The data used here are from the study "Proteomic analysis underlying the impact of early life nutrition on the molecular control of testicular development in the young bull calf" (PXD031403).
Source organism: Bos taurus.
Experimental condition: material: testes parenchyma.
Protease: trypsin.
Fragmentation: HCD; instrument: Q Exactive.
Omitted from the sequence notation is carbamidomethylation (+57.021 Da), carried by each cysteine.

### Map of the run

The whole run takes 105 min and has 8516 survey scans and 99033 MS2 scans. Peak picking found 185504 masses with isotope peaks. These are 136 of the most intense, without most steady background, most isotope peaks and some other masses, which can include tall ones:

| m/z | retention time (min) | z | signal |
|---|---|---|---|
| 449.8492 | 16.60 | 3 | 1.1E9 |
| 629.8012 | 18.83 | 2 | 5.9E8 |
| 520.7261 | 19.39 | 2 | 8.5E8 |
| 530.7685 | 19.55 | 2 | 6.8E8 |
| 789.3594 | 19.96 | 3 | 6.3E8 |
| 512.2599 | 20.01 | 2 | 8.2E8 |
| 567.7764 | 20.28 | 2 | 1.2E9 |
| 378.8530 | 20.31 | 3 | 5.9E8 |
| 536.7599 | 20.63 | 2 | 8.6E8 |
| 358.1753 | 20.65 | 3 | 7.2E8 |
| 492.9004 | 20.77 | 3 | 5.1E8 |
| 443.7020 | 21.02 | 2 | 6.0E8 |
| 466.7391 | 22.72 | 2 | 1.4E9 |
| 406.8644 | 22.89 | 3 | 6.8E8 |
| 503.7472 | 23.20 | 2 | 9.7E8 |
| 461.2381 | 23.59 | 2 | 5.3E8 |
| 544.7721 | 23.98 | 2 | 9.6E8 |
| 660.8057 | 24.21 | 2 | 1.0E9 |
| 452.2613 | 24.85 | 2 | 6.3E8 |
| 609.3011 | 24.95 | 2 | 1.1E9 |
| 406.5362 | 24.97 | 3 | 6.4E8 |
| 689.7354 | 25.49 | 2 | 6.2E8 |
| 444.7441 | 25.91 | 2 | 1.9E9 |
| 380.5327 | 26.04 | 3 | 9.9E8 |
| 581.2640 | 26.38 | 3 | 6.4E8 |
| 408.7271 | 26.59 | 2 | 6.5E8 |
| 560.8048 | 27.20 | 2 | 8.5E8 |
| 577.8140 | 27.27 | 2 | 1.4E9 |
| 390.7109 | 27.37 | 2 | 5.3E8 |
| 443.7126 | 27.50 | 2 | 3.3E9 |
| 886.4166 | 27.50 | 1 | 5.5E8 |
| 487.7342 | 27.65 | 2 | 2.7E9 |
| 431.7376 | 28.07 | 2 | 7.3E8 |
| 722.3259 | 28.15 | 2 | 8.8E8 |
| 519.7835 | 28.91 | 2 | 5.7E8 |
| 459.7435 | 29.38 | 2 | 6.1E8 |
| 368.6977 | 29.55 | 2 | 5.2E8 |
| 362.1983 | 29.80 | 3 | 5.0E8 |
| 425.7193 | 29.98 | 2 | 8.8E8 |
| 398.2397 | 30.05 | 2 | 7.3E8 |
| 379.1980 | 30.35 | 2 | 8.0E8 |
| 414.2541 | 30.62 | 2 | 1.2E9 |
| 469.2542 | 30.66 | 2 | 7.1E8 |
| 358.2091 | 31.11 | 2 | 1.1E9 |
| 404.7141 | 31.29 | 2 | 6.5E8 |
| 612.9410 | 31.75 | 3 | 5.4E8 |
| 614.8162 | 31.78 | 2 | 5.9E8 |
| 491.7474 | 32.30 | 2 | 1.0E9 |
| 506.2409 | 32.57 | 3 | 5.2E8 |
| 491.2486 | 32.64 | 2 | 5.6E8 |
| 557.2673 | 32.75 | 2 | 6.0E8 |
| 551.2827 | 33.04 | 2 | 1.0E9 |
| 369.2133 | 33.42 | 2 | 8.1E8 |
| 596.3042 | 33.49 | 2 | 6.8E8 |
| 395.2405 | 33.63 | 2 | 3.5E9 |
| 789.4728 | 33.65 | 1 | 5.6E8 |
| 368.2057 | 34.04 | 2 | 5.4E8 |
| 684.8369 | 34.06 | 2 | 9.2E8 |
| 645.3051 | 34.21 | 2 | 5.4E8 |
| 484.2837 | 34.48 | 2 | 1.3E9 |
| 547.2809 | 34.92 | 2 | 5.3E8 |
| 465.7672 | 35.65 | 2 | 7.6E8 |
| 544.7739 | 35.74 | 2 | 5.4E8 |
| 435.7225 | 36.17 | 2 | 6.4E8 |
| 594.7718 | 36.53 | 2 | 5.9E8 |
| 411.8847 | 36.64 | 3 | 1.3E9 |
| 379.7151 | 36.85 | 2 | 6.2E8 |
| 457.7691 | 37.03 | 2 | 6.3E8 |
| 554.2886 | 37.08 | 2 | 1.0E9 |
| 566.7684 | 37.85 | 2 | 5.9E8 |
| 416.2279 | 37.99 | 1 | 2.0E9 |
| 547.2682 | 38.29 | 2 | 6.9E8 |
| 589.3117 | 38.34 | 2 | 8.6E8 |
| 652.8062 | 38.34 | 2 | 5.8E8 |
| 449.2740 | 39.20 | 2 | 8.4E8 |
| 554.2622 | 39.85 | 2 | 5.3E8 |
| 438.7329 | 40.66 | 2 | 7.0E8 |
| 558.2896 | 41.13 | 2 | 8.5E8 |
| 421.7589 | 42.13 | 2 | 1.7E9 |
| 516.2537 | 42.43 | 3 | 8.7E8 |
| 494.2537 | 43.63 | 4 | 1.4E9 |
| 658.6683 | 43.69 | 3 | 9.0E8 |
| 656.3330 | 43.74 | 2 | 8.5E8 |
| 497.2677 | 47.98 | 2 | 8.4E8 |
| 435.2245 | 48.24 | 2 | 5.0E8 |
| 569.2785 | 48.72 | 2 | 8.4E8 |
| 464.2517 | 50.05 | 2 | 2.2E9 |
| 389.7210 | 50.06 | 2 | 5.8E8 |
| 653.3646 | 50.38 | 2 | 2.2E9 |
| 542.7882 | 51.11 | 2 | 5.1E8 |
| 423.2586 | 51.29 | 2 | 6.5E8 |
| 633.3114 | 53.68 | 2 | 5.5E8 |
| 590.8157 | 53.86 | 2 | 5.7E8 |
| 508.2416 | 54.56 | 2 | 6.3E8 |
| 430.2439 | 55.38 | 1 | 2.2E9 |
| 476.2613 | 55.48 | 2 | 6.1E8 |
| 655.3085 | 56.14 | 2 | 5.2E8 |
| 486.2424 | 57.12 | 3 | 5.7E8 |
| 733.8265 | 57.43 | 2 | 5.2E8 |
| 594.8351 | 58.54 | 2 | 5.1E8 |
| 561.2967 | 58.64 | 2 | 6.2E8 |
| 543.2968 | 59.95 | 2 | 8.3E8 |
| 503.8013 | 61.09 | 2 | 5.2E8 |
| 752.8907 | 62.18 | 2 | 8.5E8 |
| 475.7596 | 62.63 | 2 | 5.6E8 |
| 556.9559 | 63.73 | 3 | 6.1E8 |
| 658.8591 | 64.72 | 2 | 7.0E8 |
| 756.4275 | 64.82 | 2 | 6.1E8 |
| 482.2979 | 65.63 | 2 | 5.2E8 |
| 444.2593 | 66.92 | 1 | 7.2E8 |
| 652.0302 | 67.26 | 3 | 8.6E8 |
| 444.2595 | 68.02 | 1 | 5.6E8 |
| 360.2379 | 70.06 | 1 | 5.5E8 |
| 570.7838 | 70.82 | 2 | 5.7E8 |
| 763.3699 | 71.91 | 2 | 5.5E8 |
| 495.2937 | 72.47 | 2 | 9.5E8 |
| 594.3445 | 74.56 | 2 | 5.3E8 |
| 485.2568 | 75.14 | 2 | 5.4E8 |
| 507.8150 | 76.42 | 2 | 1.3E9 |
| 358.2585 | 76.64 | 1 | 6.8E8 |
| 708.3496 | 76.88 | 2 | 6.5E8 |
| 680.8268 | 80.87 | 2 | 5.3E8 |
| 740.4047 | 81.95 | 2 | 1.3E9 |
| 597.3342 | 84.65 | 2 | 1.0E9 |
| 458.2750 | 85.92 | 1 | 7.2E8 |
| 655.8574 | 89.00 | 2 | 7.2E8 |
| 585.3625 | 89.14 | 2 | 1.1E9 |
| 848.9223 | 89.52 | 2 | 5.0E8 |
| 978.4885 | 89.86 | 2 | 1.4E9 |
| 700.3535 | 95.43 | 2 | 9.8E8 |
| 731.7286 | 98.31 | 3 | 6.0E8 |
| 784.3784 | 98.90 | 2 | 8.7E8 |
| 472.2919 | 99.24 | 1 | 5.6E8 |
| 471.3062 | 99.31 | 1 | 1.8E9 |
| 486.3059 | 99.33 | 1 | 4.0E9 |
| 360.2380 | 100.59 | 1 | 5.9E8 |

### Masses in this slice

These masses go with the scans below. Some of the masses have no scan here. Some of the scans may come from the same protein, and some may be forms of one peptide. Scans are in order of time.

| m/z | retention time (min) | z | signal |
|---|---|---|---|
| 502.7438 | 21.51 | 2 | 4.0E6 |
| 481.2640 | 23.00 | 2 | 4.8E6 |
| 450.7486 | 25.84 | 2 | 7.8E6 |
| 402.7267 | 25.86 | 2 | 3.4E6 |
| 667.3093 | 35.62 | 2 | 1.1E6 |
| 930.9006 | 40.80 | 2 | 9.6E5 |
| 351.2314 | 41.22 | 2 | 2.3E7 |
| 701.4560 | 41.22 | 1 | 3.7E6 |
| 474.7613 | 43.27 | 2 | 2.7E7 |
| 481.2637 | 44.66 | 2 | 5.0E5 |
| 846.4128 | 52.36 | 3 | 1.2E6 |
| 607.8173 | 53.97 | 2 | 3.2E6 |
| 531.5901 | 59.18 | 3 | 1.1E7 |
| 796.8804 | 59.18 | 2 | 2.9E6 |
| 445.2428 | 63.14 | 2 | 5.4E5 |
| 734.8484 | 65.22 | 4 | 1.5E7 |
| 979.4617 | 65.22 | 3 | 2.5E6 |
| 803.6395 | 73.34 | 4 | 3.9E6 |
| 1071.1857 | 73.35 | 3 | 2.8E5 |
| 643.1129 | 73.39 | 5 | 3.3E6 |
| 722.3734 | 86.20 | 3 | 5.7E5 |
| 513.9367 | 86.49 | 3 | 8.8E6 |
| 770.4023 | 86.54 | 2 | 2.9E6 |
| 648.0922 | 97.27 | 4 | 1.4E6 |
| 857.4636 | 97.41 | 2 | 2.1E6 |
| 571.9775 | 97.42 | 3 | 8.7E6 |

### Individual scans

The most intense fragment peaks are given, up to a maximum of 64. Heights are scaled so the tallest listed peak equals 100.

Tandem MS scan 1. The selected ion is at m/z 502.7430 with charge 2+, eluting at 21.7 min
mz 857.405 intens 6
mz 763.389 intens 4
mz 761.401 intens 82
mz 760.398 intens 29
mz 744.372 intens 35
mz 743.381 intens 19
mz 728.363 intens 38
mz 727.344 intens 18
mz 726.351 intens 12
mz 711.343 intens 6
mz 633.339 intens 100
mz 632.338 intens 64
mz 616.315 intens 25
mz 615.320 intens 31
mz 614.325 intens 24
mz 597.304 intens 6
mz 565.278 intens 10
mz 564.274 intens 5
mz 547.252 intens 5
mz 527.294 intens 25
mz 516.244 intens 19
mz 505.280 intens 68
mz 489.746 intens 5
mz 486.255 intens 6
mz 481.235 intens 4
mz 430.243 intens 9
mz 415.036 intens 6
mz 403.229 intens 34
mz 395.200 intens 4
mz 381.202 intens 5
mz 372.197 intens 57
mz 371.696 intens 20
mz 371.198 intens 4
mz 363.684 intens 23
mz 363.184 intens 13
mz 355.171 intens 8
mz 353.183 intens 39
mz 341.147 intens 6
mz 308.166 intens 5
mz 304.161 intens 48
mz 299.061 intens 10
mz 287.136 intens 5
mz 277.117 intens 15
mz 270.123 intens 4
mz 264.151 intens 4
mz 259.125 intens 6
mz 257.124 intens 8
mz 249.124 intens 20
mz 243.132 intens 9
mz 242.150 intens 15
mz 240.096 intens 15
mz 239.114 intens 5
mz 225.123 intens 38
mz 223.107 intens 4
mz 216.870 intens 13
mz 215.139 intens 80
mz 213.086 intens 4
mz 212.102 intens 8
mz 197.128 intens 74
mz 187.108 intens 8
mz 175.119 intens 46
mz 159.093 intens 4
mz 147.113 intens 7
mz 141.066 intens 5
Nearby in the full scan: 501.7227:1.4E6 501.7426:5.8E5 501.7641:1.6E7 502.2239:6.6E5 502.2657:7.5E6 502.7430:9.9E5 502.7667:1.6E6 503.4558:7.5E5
Interpreted peaks: 175.119 (y(1)), 728.363 (y(7)), 527.294 (y(5)), 614.325 (y(6)), 249.124 (a(2)), 277.117 (b(2)), 430.243 (y(4)), 597.304 (y(6)-NH3), 857.405 (y(8)), 711.343 (y(7)-NH3), 264.151 (y(5)++)
Leading candidate: FENSPPTGR, probability 0.90

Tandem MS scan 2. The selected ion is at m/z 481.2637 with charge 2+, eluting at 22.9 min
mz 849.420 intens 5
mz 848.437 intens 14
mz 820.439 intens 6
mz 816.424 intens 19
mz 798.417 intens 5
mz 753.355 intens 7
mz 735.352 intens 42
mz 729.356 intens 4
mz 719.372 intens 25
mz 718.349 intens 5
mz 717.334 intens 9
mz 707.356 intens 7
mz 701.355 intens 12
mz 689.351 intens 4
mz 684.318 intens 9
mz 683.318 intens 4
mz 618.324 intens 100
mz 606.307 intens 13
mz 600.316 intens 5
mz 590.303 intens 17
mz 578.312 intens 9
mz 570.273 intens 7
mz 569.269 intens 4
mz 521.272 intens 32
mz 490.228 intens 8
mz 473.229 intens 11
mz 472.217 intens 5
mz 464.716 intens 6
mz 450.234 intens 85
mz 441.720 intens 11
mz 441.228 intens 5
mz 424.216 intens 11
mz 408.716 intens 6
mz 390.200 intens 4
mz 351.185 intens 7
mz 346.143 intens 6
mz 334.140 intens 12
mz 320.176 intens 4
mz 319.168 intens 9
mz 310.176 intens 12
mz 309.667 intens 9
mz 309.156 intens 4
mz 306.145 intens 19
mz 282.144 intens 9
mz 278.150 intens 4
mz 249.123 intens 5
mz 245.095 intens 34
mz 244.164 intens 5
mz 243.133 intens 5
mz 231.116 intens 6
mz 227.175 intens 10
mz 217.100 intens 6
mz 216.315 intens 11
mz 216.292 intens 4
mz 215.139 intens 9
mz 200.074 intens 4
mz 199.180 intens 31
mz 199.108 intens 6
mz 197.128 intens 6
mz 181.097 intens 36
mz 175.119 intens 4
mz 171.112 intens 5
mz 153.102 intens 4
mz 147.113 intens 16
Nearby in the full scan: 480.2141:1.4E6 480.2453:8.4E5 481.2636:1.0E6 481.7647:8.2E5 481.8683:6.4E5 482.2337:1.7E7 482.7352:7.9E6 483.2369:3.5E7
Interpreted peaks: 735.352 (y(7)), 199.180 (a(2)), 147.113 (y(1)), 848.437 (y(8)), 606.307 (y(6)), 227.175 (b(2))
Leading candidate: ILEGTETAK, probability 0.80
Probably mixed in: M(ox)PTPPNYK [z=2] - 245.095 (b(2)), 310.176 (y(2)), 346.143 (b(3)), 424.216 (y(3)), 521.272 (y(4)), 618.324 (y(5)), 719.372 (y(6)), 816.424 (y(7))

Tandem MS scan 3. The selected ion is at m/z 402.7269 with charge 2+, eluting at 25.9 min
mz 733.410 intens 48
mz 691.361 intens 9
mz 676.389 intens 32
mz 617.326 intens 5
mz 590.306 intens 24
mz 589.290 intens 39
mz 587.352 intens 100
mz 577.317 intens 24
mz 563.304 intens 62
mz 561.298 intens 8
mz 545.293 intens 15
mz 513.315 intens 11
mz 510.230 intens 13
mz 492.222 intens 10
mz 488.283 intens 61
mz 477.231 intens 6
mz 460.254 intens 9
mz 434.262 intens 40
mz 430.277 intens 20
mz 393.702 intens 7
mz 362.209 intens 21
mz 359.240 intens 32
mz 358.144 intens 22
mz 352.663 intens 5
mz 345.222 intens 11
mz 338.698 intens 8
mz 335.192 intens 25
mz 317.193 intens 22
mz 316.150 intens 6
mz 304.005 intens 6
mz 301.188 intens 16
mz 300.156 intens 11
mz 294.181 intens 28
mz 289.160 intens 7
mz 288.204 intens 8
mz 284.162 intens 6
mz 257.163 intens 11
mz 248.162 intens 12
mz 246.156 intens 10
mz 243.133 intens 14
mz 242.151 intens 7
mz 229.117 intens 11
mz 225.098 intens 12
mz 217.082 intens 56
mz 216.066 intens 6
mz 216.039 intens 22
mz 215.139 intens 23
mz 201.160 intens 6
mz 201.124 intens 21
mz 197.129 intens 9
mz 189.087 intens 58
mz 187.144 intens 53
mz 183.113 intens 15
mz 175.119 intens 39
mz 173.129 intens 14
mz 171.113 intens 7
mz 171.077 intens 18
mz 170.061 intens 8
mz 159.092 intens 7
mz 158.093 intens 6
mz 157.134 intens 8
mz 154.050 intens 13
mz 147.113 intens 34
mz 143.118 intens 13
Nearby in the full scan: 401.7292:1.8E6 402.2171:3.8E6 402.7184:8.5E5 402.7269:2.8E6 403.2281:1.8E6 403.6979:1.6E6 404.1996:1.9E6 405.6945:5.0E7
Interpreted peaks: 563.304 (y(5)), 733.410 (y(7)), 434.262 (y(4)), 147.113 (y(1)), 676.389 (y(6)), 335.192 (y(3)), 545.293 (y(5)-H2O), 248.162 (y(2)), 300.156 (internal GLE), 338.698 (y(6)++), 242.151 (b(3)), 316.150 (internal EVS)
Leading candidate: AGLEVSTK, probability 0.99

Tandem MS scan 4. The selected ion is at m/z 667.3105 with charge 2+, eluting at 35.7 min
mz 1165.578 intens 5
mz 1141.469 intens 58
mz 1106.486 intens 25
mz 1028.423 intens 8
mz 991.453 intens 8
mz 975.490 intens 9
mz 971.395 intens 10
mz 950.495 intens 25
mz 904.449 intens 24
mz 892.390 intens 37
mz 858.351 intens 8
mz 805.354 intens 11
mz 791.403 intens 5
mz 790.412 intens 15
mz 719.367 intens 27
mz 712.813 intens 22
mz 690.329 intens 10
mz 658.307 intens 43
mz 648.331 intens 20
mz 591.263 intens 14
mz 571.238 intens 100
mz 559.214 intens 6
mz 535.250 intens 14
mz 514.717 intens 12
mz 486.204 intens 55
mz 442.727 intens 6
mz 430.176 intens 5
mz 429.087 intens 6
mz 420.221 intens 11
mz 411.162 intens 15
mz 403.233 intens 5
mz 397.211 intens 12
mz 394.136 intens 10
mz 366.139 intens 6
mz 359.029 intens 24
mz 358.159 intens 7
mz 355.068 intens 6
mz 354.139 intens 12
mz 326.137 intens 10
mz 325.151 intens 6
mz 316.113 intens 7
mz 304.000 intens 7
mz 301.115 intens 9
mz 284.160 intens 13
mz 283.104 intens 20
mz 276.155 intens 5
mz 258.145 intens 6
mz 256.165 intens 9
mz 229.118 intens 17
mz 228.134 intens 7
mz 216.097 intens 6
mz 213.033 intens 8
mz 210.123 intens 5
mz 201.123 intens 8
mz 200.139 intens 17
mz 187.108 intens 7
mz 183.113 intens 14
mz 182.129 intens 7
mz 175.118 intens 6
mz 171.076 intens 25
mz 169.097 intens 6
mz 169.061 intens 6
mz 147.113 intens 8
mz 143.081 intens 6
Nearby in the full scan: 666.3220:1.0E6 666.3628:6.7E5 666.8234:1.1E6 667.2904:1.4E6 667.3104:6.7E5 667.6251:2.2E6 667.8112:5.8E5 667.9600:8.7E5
Interpreted peaks: 658.307 (parent-H2O++), 892.390 (y(8)), 1106.486 (y(10)), 200.139 (a(2)), 591.263 (y(5)), 805.354 (y(7)), 690.329 (y(6)), 326.137 (b(3)-NH3), 991.453 (y(9)), 147.113 (y(1)), 228.134 (b(2)), 316.113 (internal ADE), 325.151 (b(3)-H2O), 258.145 (y(2)-H2O), 210.123 (b(2)-H2O), 276.155 (y(2))
Leading candidate: QVDVSDVADEEK, probability 0.99

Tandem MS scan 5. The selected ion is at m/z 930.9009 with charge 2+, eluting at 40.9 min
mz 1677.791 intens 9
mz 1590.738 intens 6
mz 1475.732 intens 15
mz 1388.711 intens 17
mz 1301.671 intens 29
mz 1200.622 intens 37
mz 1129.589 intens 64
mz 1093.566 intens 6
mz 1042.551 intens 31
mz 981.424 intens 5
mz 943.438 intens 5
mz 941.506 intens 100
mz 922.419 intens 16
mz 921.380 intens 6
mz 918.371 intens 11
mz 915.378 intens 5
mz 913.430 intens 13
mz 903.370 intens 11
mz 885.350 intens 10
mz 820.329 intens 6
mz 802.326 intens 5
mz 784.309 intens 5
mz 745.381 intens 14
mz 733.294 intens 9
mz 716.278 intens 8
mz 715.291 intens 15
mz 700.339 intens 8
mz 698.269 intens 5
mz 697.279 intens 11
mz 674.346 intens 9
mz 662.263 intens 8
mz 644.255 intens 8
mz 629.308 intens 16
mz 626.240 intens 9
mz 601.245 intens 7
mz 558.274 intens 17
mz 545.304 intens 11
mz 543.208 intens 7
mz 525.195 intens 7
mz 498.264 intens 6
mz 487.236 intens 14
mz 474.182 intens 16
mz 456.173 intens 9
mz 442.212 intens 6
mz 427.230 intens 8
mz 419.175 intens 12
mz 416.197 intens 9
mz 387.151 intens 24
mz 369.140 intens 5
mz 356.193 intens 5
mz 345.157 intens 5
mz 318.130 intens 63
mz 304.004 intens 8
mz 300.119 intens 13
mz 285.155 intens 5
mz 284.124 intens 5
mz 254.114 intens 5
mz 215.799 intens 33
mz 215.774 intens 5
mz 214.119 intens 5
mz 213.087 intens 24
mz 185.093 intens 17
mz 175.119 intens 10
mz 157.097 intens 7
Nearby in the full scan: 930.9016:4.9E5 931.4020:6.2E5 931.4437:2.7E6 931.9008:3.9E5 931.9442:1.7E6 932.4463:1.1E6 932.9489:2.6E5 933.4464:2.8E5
Interpreted peaks: 318.130 (y(3)), 558.274 (b(7)), 629.308 (b(8)), 487.236 (b(6)), 300.119 (y(3)-H2O), 419.175 (y(4)), 918.371 (y(9)), 416.197 (b(5)), 700.339 (b(9)), 943.438 (b(11)), 214.119 (b(3)), 345.157 (b(4))
Leading candidate: AAAMAAAAAQDPADSETPDS, probability 0.99
Probably mixed in: SPSDSSTASTPVAEQIER [z=2] - 175.119 (y(1)), 185.093 (b(2)), 387.151 (b(4)), 474.182 (b(5)), 545.304 (y(4)), 662.263 (b(7)), 674.346 (y(5)), 745.381 (y(6)), 820.329 (b(9)), 921.380 (b(10)), 941.506 (y(8)), 1042.551 (y(9)), 1129.589 (y(10)), 1200.622 (y(11)), 1301.671 (y(12)), 1388.711 (y(13)), 1475.732 (y(14)), 1677.791 (y(16))

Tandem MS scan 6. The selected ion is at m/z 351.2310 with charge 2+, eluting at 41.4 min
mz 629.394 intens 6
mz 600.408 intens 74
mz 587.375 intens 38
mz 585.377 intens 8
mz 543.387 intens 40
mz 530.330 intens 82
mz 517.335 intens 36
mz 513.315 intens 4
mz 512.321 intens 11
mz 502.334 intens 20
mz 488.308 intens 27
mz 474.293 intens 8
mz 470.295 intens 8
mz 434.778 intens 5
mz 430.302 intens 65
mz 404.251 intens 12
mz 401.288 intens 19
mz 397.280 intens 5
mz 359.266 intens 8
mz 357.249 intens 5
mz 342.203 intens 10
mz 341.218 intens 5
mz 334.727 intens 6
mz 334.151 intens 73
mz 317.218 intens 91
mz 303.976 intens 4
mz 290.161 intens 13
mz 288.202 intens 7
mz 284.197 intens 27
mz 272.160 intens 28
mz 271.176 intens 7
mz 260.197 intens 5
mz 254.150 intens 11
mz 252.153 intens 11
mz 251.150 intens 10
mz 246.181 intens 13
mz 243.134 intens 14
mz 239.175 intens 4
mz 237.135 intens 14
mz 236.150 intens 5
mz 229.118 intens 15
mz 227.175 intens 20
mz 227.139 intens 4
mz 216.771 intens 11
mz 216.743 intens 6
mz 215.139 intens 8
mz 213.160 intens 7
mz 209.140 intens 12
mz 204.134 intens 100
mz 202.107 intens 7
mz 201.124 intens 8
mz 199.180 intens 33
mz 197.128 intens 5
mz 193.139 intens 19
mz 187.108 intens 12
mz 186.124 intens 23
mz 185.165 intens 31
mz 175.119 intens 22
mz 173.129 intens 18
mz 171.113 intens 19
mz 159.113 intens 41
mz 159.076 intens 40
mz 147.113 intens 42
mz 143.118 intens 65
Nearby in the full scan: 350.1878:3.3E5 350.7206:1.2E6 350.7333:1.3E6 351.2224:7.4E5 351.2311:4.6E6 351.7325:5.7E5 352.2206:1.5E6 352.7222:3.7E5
Interpreted peaks: 204.134 (y(2)), 317.218 (y(3)), 600.408 (y(6)), 430.302 (y(4)), 147.113 (y(1)), 543.387 (y(5)), 159.076 (b(2)), 272.160 (b(3)), 284.197 (internal GLI), 186.124 (y(2)-H2O), 187.108 (y(2)-NH3), 254.150 (b(3)-H2O), 397.280 (internal GLII)
Leading candidate: TGLIIGK, probability 0.85; alternatively TGLLLGK, probability 0.10
The I/L forms fit the peaks equally well.

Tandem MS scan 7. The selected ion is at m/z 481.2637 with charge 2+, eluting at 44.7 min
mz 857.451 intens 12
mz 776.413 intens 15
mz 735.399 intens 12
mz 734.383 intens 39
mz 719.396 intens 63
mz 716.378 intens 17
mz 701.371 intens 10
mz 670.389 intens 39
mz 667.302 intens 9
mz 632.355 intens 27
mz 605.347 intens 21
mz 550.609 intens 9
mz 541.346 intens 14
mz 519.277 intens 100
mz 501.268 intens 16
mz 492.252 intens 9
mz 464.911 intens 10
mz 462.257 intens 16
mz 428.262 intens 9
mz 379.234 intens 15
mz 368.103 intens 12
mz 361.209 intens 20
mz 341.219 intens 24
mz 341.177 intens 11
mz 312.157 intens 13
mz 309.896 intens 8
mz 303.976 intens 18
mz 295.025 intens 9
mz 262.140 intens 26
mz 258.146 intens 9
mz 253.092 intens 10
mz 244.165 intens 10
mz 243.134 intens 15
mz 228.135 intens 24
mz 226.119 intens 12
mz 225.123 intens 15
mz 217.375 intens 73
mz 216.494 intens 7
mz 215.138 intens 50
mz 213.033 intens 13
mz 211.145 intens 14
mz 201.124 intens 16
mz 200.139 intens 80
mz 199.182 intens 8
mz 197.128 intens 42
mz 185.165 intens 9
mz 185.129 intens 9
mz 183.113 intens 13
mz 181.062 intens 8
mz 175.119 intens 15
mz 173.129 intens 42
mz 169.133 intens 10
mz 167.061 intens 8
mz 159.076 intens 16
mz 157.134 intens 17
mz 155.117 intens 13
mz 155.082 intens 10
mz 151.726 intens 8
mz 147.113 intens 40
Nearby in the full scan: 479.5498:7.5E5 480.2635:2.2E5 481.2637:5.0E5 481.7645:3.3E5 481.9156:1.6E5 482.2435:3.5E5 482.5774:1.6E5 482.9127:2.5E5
Interpreted peaks: 519.277 (y(5)), 719.396 (y(7)), 215.138 (a(2)), 147.113 (y(1)), 632.355 (y(6)), 262.140 (y(2)), 361.209 (y(3)), 462.257 (y(4)), 501.268 (y(5)-H2O), 243.134 (b(2)), 225.123 (b(2)-H2O), 312.157 (b(3)-H2O), 258.146 (internal SLG)
Leading candidate: ELSLGTVDK, probability 0.99

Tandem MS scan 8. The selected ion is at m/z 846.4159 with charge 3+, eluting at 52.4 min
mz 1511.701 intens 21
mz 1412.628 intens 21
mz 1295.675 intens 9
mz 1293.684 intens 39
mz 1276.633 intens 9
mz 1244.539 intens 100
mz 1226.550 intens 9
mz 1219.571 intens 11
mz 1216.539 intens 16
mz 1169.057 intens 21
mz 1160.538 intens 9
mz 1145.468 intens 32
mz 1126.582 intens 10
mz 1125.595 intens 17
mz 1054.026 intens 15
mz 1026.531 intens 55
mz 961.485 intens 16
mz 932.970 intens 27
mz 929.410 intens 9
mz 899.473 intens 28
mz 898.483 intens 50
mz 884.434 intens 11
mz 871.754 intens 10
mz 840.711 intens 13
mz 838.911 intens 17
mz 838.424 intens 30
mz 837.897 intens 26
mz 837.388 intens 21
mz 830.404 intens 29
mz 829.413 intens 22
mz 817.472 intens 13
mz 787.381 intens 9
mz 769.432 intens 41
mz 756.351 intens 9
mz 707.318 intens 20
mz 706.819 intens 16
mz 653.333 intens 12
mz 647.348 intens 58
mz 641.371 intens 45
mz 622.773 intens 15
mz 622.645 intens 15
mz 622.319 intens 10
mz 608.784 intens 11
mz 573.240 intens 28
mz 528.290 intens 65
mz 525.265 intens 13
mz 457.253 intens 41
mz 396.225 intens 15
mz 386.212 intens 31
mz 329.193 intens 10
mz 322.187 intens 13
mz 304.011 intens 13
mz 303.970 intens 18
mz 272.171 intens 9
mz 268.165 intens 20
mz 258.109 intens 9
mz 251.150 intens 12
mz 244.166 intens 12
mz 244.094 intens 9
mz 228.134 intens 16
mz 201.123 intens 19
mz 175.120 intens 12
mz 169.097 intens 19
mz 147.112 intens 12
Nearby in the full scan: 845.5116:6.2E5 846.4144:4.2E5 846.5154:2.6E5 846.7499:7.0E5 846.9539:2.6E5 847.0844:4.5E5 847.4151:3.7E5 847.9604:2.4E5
Interpreted peaks: 1244.539 (b(11)), 528.290 (y(6)), 647.348 (y(13)++), 1026.531 (y(10)), 898.483 (y(9)), 641.371 (y(7)), 769.432 (y(8)), 457.253 (y(5)), 1293.684 (y(13)), 1145.468 (b(10)), 386.212 (y(4)), 573.240 (b(10)++), 1511.701 (b(14)), 1412.628 (b(13)), 1169.057 (y(22)++), 268.165 (internal VPA), 707.318 (b(13)++ 13C), 169.097 (internal PA), 201.123 (b(2)), 1125.595 (y(11)), 1216.539 (a(11)), 706.819 (b(13)++), 228.134 (internal VQ), 961.485 (y(18)++), 1054.026 (y(20)++), 622.773 (b(11)++), 396.225 (internal PAVQ), 525.265 (internal PAVQE), 175.120 (y(1)), 1219.571 (y(23)++), 329.193 (y(3)), 272.171 (y(2)), 1160.538 (y(22)-NH3++), 258.109 (internal QE), 756.351 (b(14)++)
Leading candidate: VTDDGQEDREVPAVQEQLAAGGPR, probability 0.99

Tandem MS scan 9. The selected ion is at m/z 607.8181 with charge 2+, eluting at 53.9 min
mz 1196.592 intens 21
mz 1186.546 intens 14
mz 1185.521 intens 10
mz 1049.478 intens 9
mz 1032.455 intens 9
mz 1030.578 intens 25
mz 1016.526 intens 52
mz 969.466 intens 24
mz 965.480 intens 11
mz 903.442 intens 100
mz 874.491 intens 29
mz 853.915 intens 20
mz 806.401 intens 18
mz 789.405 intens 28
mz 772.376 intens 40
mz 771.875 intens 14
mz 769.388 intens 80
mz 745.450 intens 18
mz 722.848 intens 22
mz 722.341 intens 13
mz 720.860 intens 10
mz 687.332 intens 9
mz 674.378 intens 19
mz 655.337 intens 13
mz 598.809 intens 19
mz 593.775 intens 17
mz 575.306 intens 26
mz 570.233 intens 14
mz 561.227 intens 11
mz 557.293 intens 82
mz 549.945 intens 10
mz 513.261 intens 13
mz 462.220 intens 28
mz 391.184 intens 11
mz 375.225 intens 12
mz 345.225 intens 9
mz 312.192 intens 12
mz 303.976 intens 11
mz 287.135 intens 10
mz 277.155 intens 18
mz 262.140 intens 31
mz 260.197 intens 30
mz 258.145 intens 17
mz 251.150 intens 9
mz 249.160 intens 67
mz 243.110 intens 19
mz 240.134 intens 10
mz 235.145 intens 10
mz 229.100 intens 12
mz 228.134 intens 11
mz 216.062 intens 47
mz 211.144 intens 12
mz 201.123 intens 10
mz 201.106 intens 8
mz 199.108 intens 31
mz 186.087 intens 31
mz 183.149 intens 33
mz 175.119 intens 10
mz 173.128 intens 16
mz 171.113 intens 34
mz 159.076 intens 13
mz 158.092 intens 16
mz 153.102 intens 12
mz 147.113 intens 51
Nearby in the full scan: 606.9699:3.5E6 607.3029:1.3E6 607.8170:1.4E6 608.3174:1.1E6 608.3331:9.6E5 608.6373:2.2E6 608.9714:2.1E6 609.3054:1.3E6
Interpreted peaks: 903.442 (y(8)), 557.293 (y(10)++), 1016.526 (y(9)), 147.113 (y(1)), 772.376 (y(7)-NH3), 171.113 (a(2)), 262.140 (y(2)), 199.108 (b(2)), 462.220 (y(4)), 789.405 (y(7)), 575.306 (y(5)), 674.378 (y(6)), 598.809 (parent-H2O++), 312.192 (b(3)), 391.184 (y(3))
Leading candidate: TPINDVLAEDK, probability 0.99
Probably mixed in: NAGVEGSLIVEK [z=2] - 186.087 (b(2)), 243.110 (b(3)), 375.225 (y(3)), 745.450 (y(7)), 874.491 (y(8)), 1030.578 (y(10))

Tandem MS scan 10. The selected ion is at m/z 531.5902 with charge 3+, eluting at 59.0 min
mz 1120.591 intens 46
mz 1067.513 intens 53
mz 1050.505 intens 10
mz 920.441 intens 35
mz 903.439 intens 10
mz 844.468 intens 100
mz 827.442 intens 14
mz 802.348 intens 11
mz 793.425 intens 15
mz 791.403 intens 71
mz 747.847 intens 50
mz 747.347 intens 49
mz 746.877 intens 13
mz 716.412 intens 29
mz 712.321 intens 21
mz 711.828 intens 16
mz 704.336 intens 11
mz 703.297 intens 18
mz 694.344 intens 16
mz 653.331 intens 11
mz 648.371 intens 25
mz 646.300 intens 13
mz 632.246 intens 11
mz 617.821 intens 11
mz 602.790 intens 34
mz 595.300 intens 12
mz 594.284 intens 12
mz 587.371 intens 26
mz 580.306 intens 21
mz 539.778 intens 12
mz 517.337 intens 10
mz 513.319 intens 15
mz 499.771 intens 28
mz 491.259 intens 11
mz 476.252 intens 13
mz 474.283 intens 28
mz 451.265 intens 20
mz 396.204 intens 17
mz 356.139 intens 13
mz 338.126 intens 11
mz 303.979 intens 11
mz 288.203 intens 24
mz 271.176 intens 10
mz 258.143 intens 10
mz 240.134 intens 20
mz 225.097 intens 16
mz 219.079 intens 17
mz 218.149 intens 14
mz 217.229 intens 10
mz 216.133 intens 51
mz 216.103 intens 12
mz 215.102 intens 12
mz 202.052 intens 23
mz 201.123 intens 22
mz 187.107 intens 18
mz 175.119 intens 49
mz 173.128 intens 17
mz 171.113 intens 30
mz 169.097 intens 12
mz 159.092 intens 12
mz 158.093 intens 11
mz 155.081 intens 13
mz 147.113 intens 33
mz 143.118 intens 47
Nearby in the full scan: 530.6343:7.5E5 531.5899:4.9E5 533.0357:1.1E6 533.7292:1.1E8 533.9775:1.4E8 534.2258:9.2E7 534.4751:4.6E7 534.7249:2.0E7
Interpreted peaks: 791.403 (y(6)), 1067.513 (y(8)), 747.847 (y(12)++ 13C), 175.119 (y(1)), 747.347 (y(12)++), 143.118 (a(2)), 920.441 (y(7)), 602.790 (y(9)++), 171.113 (b(2)), 288.203 (y(2)), 580.306 (y(4)), 451.265 (y(3)), 396.204 (y(6)++), 711.828 (y(11)++), 694.344 (y(5)), 646.300 (y(10)++), 356.139 (internal MSH), 594.284 (y(9)-NH3++), 802.348 (b(7)), 158.093 (y(1)-NH3), 338.126 (internal MSH-H2O), 271.176 (y(2)-NH3)
Leading candidate: VAMSHFEPNEYIR, probability 0.99

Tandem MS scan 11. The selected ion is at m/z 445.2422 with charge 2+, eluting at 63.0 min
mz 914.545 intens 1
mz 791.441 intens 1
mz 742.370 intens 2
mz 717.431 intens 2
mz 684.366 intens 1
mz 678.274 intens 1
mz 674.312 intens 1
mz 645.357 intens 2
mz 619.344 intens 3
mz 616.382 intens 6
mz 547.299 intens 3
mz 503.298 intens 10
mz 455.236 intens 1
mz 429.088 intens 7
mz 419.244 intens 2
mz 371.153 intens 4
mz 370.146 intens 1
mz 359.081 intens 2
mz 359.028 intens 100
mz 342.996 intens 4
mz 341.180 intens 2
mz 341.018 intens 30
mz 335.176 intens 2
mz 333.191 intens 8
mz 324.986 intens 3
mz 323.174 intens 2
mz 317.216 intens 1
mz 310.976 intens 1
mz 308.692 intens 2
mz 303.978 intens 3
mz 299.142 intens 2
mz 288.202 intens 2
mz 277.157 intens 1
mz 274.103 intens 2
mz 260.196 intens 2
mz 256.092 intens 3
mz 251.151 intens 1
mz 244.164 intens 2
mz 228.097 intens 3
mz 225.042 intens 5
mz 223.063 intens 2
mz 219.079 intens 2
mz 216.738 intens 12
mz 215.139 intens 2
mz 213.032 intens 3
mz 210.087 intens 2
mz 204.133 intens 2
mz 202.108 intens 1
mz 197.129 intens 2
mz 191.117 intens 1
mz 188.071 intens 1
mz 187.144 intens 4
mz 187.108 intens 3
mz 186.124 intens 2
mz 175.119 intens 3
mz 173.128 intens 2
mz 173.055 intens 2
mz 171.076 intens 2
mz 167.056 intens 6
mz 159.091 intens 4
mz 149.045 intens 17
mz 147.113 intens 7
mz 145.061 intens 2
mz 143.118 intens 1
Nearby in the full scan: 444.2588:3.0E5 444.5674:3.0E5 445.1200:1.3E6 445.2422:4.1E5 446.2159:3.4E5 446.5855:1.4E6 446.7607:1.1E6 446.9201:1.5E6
Interpreted peaks: 503.298 (y(4)), 333.191 (y(2)), 147.113 (y(1)), 616.382 (y(5)), 159.091 (immonium W), 256.092 (b(3)-H2O), 308.692 (y(5)++), 173.055 (b(2)), 145.061 (a(2)), 717.431 (y(6)), 274.103 (b(3))
Leading candidate: DGTLGIWK, probability 0.90

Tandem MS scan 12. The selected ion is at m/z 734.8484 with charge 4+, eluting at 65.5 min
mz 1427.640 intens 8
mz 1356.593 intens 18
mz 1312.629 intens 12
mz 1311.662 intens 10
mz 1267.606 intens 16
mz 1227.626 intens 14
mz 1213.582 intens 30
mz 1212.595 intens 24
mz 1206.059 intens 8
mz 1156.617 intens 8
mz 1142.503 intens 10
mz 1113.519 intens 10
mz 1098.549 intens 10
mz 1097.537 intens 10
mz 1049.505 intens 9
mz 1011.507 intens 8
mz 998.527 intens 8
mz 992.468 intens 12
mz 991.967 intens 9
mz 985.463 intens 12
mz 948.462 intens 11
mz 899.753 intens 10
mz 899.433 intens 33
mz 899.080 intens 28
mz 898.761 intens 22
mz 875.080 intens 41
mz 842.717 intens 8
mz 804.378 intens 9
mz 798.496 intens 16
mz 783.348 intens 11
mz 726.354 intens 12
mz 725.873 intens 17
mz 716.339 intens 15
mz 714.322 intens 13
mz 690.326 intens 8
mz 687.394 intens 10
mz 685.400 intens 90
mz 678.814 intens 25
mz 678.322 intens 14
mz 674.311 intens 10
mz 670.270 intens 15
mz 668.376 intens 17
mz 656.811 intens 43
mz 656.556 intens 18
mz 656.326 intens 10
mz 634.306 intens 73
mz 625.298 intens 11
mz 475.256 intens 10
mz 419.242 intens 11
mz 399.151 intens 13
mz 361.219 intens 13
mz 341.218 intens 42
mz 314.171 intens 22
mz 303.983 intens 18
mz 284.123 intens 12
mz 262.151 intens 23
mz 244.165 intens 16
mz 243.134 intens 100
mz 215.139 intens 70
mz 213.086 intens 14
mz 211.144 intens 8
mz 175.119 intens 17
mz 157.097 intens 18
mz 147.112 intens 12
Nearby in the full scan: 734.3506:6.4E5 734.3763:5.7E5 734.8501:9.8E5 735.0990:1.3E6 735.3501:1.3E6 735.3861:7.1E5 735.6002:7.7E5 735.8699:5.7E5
Interpreted peaks: 243.134 (b(2)), 634.306 (y(11)++), 215.139 (a(2)), 656.811 (y(23)++++ 13C), 341.218 (y(3)), 875.080 (y(23)+++), 314.171 (b(3)), 898.761 (y(24)+++), 656.556 (y(23)++++), 1267.606 (y(11)), 244.165 (y(2)), 716.339 (internal PRAEFD), 399.151 (internal PDAD), 992.468 (y(17)++ 13C), 284.123 (internal APD), 147.112 (y(1)), 985.463 (y(8)), 625.298 (y(11)-H2O++), 1113.519 (y(9)), 674.311 (y(24)++++), 991.967 (y(17)++), 804.378 (y(21)+++), 1206.059 (y(21)++), 842.717 (y(22)+++)
Leading candidate: LEAPDADELPRAEFDPGQDTYQHPPK, probability 0.90

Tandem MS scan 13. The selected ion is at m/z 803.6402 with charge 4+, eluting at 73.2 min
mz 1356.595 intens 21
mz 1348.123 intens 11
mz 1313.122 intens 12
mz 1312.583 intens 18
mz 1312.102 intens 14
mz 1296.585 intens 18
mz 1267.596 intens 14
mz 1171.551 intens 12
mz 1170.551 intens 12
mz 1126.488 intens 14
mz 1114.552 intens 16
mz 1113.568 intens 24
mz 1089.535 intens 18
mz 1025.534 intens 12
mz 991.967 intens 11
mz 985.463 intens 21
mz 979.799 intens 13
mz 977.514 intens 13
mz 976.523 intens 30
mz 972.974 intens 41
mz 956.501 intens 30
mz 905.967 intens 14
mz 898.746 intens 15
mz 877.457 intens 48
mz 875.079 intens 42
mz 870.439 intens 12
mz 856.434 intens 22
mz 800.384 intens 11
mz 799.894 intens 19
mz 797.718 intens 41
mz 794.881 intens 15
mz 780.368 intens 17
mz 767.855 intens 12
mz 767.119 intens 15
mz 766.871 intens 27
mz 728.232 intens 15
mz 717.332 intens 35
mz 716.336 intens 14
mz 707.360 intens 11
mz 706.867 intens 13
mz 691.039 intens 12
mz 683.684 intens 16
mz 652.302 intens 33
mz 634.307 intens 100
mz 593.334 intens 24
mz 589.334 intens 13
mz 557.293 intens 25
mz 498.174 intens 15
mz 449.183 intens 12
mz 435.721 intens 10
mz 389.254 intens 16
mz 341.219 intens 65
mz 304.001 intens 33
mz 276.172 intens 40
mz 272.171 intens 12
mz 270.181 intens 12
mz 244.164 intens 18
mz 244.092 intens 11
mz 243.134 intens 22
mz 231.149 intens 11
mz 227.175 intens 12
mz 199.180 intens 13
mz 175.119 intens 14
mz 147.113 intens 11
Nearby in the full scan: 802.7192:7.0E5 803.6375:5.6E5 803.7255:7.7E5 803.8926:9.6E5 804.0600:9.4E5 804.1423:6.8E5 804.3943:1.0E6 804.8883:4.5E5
Against scan 12, the neutral mass is about 275.17 Da heavier. Recurring here: that scan's y(2), y(3), y(8), y(11), y(11)++, y(17)++, y(23)+++ and y(24)+++. Shifted by that mass: that scan's b(3) to 589.334 (b(5) here).
Interpreted peaks: 634.307 (y(11)++), 341.219 (y(3)), 875.079 (y(23)+++), 972.974 (b(17)++), 276.172 (b(2)), 766.871 (y(27)++++), 985.463 (y(8)), 244.164 (y(2)), 389.254 (b(3)), 898.746 (y(24)+++), 767.119 (y(27)++++ 13C), 1267.596 (y(11)), 716.336 (internal PRAEFD), 1312.102 (y(23)++), 589.334 (b(5)), 1171.551 (b(21)++), 870.439 (y(7)), 1170.551 (y(10)), 147.113 (y(1)), 991.967 (y(17)++), 435.721 (y(7)++)
Leading candidate: FKLEAPDADELPRAEFDPGQDTYQHPPK, probability 0.90
Probably mixed in: ACEHTVLADEVAHVYQSNLPR [z=3] - 175.119 (y(1)), 272.171 (y(2)), 498.174 (b(4)), 976.523 (y(8)), 1126.488 (b(10)), 1296.585 (b(12))

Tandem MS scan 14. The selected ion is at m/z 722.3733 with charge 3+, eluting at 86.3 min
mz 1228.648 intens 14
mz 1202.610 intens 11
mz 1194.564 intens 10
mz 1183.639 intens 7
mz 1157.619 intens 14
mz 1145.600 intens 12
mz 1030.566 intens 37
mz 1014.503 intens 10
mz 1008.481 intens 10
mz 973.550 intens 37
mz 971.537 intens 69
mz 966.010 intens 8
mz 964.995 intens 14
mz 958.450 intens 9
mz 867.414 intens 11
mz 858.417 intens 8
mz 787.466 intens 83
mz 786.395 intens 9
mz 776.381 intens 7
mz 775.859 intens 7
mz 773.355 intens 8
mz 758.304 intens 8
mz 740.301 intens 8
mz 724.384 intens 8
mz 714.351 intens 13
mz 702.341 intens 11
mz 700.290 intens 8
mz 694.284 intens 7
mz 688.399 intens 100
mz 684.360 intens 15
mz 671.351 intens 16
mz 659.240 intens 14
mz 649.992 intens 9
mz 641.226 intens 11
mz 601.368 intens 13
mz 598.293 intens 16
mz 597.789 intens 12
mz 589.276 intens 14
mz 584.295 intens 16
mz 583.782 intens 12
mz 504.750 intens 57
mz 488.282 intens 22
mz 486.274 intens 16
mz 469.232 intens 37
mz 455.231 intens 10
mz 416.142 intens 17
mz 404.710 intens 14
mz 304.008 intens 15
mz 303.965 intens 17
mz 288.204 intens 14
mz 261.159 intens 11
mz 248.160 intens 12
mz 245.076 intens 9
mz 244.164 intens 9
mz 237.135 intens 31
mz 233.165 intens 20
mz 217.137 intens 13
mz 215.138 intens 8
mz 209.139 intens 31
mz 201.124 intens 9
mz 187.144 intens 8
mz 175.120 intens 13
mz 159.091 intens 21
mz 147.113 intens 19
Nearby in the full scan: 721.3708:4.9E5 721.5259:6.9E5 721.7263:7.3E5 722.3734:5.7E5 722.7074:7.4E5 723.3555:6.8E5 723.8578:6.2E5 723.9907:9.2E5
Interpreted peaks: 971.537 (y(9)), 504.750 (b(9)++), 469.232 (b(8)++), 237.135 (b(2)), 209.139 (a(2)), 159.091 (immonium W), 147.113 (y(1)), 486.274 (y(9)++), 671.351 (b(6)), 598.293 (b(10)++ 13C), 1228.648 (y(11)), 1157.619 (y(10)), 964.995 (y(17)++), 404.710 (b(7)++), 597.789 (b(10)++), 248.160 (y(2)), 867.414 (b(15)++), 1008.481 (b(9)), 1194.564 (b(10)), 858.417 (b(15)-H2O++), 776.381 (y(14)++)
Leading candidate: HVTLYGHEAWPEELAALTK, probability 0.99
Probably mixed in: AGDGDGWVSLAELR [z=2] - 175.120 (y(1)), 288.204 (y(2)), 416.142 (b(5)), 488.282 (y(4)), 601.368 (y(5)), 659.240 (b(7)), 688.399 (y(6)), 787.466 (y(7)), 973.550 (y(8)), 1030.566 (y(9)), 1145.600 (y(10)), 1202.610 (y(11))

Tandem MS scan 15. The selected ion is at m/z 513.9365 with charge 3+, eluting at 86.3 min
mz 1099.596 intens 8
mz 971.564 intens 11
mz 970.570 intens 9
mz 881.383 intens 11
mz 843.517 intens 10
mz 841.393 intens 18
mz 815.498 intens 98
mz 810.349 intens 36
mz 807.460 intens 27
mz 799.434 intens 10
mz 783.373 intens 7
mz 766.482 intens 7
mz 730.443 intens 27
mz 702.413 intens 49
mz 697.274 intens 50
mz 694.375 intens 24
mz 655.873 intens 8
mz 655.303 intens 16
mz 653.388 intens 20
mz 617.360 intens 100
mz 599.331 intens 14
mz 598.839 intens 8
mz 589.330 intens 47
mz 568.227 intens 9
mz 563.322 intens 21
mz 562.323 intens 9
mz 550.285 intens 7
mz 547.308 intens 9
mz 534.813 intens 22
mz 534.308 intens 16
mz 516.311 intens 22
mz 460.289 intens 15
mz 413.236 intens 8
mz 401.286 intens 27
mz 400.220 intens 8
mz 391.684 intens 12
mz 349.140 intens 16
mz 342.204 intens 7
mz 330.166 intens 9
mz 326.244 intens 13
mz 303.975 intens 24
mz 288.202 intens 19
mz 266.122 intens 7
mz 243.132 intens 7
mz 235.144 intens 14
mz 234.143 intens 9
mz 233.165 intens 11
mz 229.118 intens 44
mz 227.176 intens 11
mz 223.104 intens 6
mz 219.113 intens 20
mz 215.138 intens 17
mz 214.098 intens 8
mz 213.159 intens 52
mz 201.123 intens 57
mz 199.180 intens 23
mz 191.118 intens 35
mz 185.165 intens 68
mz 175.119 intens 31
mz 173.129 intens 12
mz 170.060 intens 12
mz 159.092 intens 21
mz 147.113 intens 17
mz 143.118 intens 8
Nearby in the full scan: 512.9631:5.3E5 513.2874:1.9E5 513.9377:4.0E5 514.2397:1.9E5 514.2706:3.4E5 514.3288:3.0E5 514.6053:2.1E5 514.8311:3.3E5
Interpreted peaks: 617.360 (y(5)), 697.274 (b(6)), 810.349 (b(7)), 175.119 (y(1)), 401.286 (y(3)), 730.443 (y(6)), 516.311 (y(4)), 288.202 (y(2)), 349.140 (b(6)++), 843.517 (y(7)), 568.227 (b(5)), 330.166 (internal ITD), 342.204 (internal DLL)
Leading candidate: CQHAAEIITDLLR, probability 0.99

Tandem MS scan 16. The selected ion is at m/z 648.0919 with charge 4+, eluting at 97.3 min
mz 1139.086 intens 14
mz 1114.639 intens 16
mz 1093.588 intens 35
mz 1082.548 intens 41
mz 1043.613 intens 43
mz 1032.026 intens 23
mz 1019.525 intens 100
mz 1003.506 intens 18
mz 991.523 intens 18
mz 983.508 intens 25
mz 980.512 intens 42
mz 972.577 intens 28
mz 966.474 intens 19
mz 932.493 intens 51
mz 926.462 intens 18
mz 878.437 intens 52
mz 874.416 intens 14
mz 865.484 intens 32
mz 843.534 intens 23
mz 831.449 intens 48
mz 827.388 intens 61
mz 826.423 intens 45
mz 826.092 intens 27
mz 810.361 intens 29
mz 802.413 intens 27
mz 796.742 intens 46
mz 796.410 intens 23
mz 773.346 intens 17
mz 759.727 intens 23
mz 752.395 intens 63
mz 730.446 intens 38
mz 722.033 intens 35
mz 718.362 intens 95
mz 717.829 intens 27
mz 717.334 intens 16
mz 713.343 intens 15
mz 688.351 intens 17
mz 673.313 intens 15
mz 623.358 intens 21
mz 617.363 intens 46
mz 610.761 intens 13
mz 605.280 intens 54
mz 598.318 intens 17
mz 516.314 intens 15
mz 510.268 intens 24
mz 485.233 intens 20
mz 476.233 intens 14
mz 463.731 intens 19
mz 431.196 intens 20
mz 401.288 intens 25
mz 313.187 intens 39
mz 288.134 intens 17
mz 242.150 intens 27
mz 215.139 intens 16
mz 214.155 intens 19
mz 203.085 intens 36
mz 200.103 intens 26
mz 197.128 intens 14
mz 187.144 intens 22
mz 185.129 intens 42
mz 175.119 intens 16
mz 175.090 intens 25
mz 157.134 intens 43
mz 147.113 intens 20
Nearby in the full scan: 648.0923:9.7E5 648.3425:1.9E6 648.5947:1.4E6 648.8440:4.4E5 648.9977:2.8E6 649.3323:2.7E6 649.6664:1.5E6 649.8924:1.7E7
Relative to scan 15, the neutral mass is about 1049.55 Da heavier. Recurring here: scan 15's y(1), y(3), y(4), y(5), y(6) and y(7).
Interpreted peaks: 617.363 (y(5)), 826.423 (y(22)+++ 13C), 157.134 (a(2)), 1043.613 (y(9)), 185.129 (b(2)), 1082.548 (y(19)++), 313.187 (b(3)), 730.446 (y(6)), 722.033 (y(19)+++), 972.577 (y(8)), 826.092 (y(22)+++), 802.413 (y(21)+++), 401.288 (y(3)), 759.727 (y(20)+++), 1032.026 (y(18)++), 843.534 (y(7)), 1003.506 (y(17)++), 688.351 (y(18)+++), 1114.639 (y(10)), 175.119 (y(1)), 516.314 (y(4)), 1139.086 (y(20)++)
Leading candidate: IAQITGPPDRCQ(deam)HAAEIITDLLR, probability 0.90

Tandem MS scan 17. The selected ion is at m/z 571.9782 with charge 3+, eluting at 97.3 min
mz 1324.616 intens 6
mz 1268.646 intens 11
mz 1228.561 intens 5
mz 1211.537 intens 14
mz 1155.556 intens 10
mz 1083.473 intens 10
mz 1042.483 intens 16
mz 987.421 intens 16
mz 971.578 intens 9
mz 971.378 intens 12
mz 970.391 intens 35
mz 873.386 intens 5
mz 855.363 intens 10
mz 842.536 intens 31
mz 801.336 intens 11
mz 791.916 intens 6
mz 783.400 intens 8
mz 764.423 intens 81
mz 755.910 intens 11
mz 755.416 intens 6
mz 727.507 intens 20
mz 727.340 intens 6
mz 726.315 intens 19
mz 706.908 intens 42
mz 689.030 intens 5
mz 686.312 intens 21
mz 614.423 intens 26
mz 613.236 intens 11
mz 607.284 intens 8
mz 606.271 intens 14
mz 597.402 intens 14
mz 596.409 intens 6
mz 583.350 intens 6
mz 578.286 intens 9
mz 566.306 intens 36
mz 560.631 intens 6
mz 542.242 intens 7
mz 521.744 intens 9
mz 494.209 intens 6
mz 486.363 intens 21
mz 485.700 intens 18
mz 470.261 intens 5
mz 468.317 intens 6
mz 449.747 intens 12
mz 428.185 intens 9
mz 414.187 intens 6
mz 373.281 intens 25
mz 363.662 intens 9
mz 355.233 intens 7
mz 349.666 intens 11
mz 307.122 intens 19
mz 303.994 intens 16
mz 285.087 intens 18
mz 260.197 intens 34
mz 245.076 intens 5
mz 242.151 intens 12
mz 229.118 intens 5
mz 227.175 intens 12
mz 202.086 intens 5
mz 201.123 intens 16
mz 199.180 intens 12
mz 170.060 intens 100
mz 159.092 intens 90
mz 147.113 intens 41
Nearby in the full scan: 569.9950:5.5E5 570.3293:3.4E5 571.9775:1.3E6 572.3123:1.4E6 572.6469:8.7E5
Interpreted peaks: 159.092 (immonium W), 764.423 (y(13)++), 706.908 (y(12)++), 147.113 (y(1)), 566.306 (parent-NH3+++), 970.391 (b(8)-NH3), 260.197 (y(2)), 842.536 (y(7)), 614.423 (y(5)), 373.281 (y(3)), 486.363 (y(4)), 727.507 (y(6)), 307.122 (b(5)-NH3++), 726.315 (b(6)-NH3), 485.700 (b(8)-NH3++), 987.421 (b(8)), 201.123 (internal DL-CO), 1211.537 (b(10)-NH3), 597.402 (y(5)-NH3), 606.271 (b(10)-NH3++), 199.180 (internal IL-CO), 227.175 (internal IL), 242.151 (internal LQ), 613.236 (b(5)-NH3), 755.910 (y(13)-NH3++), 855.363 (b(7)-NH3), 1083.473 (b(9)-NH3), 971.578 (y(8)), 363.662 (b(6)-NH3++), 428.185 (b(7)-NH3++), 355.233 (internal LQI), 542.242 (b(9)-NH3++), 494.209 (b(8)++), 1324.616 (b(11)-NH3), 468.317 (internal LQIL), 755.416 (y(13)-H2O++), 470.261 (internal DLQI), 245.076 (internal ED), 229.118 (internal DL), 1228.561 (b(10))
Leading candidate: WDGRDLEDLQILIK, probability 0.99

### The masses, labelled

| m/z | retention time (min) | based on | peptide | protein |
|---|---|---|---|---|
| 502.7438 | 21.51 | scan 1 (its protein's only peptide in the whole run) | FENSPPTGR | RABEPK (rests on one peptide) |
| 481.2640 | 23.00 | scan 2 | ILEGTETAK (uncertain) | a variant or close relative of MRPS22, if the peptide is right |
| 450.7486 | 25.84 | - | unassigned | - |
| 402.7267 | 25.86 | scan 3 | AGLEVSTK | FBLN2 |
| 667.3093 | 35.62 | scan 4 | QVDVSDVADEEK | NBAS |
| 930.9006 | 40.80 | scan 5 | AAAMAAAAAQDPADSETPDS | GADD45GIP1 |
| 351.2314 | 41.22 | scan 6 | TGLIIGK | FUBP1 |
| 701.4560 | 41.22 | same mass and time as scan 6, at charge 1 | TGLIIGK | FUBP1 |
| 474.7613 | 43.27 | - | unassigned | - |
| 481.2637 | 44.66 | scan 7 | ELSLGTVDK | DDB1- and CUL4-associated factor 12 beta-propeller domain-containing protein (A0AAA9SPQ5) |
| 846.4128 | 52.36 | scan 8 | VTDDGQEDREVPAVQEQLAAGGPR | FBLN2 |
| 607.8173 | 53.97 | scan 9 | TPINDVLAEDK | MRPS22 |
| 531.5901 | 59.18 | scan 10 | VAMSHFEPNEYIR | ACO2 |
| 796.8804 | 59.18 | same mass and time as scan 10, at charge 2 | VAMSHFEPNEYIR | ACO2 |
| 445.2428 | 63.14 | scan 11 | DGTLGIWK | DDB1- and CUL4-associated factor 12 beta-propeller domain-containing protein (A0AAA9SPQ5) |
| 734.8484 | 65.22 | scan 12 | LEAPDADELPRAEFDPGQDTYQHPPK | ACO2 |
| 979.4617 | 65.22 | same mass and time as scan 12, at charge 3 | LEAPDADELPRAEFDPGQDTYQHPPK | ACO2 |
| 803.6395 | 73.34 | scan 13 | FKLEAPDADELPRAEFDPGQDTYQHPPK | ACO2 |
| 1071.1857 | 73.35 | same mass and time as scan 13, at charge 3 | FKLEAPDADELPRAEFDPGQDTYQHPPK | ACO2 |
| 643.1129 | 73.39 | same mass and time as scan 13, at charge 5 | FKLEAPDADELPRAEFDPGQDTYQHPPK | ACO2 |
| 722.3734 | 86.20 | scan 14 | HVTLYGHEAWPEELAALTK | NBAS |
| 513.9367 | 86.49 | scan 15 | CQHAAEIITDLLR | FUBP1 |
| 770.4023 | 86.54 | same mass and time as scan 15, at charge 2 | CQHAAEIITDLLR | FUBP1 |
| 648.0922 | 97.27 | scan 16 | IAQITGPPDRCQ(deam)HAAEIITDLLR | FUBP1 |
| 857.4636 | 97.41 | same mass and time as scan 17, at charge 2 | WDGRDLEDLQILIK | ACO2 |
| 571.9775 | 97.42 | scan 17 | WDGRDLEDLQILIK | ACO2 |

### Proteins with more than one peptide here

- Scans 3 and 8: 2 peptides of Fibulin-2 (FBLN2, E1BEB4). These scans cover residues 268-291 and 408-415 of its 1207 residues.
- Scans 4 and 14: 2 peptides of NBAS subunit of NRZ tethering complex (NBAS, A0A3Q1MF39). These scans cover residues 1390-1408 and 1922-1933 of its 2149 residues.
- Scans 6, 15 and 16: 3 peptides of Far upstream element-binding protein 1 (FUBP1, A0AAA9SLZ7). These scans cover residues 343-365 and 409-415 of its 665 residues.
- Scans 7 and 11: 2 peptides of DDB1- and CUL4-associated factor 12 beta-propeller domain-containing protein (LOC112445142, A0AAA9SPQ5). These scans cover residues 133-141 and 255-262 of its 504 residues.
- Scans 10, 12, 13 and 17: 4 peptides of Aconitate hydratase, mitochondrial (ACO2, P20004). These scans cover residues 32-44, 522-549 and 574-587 of its 780 residues.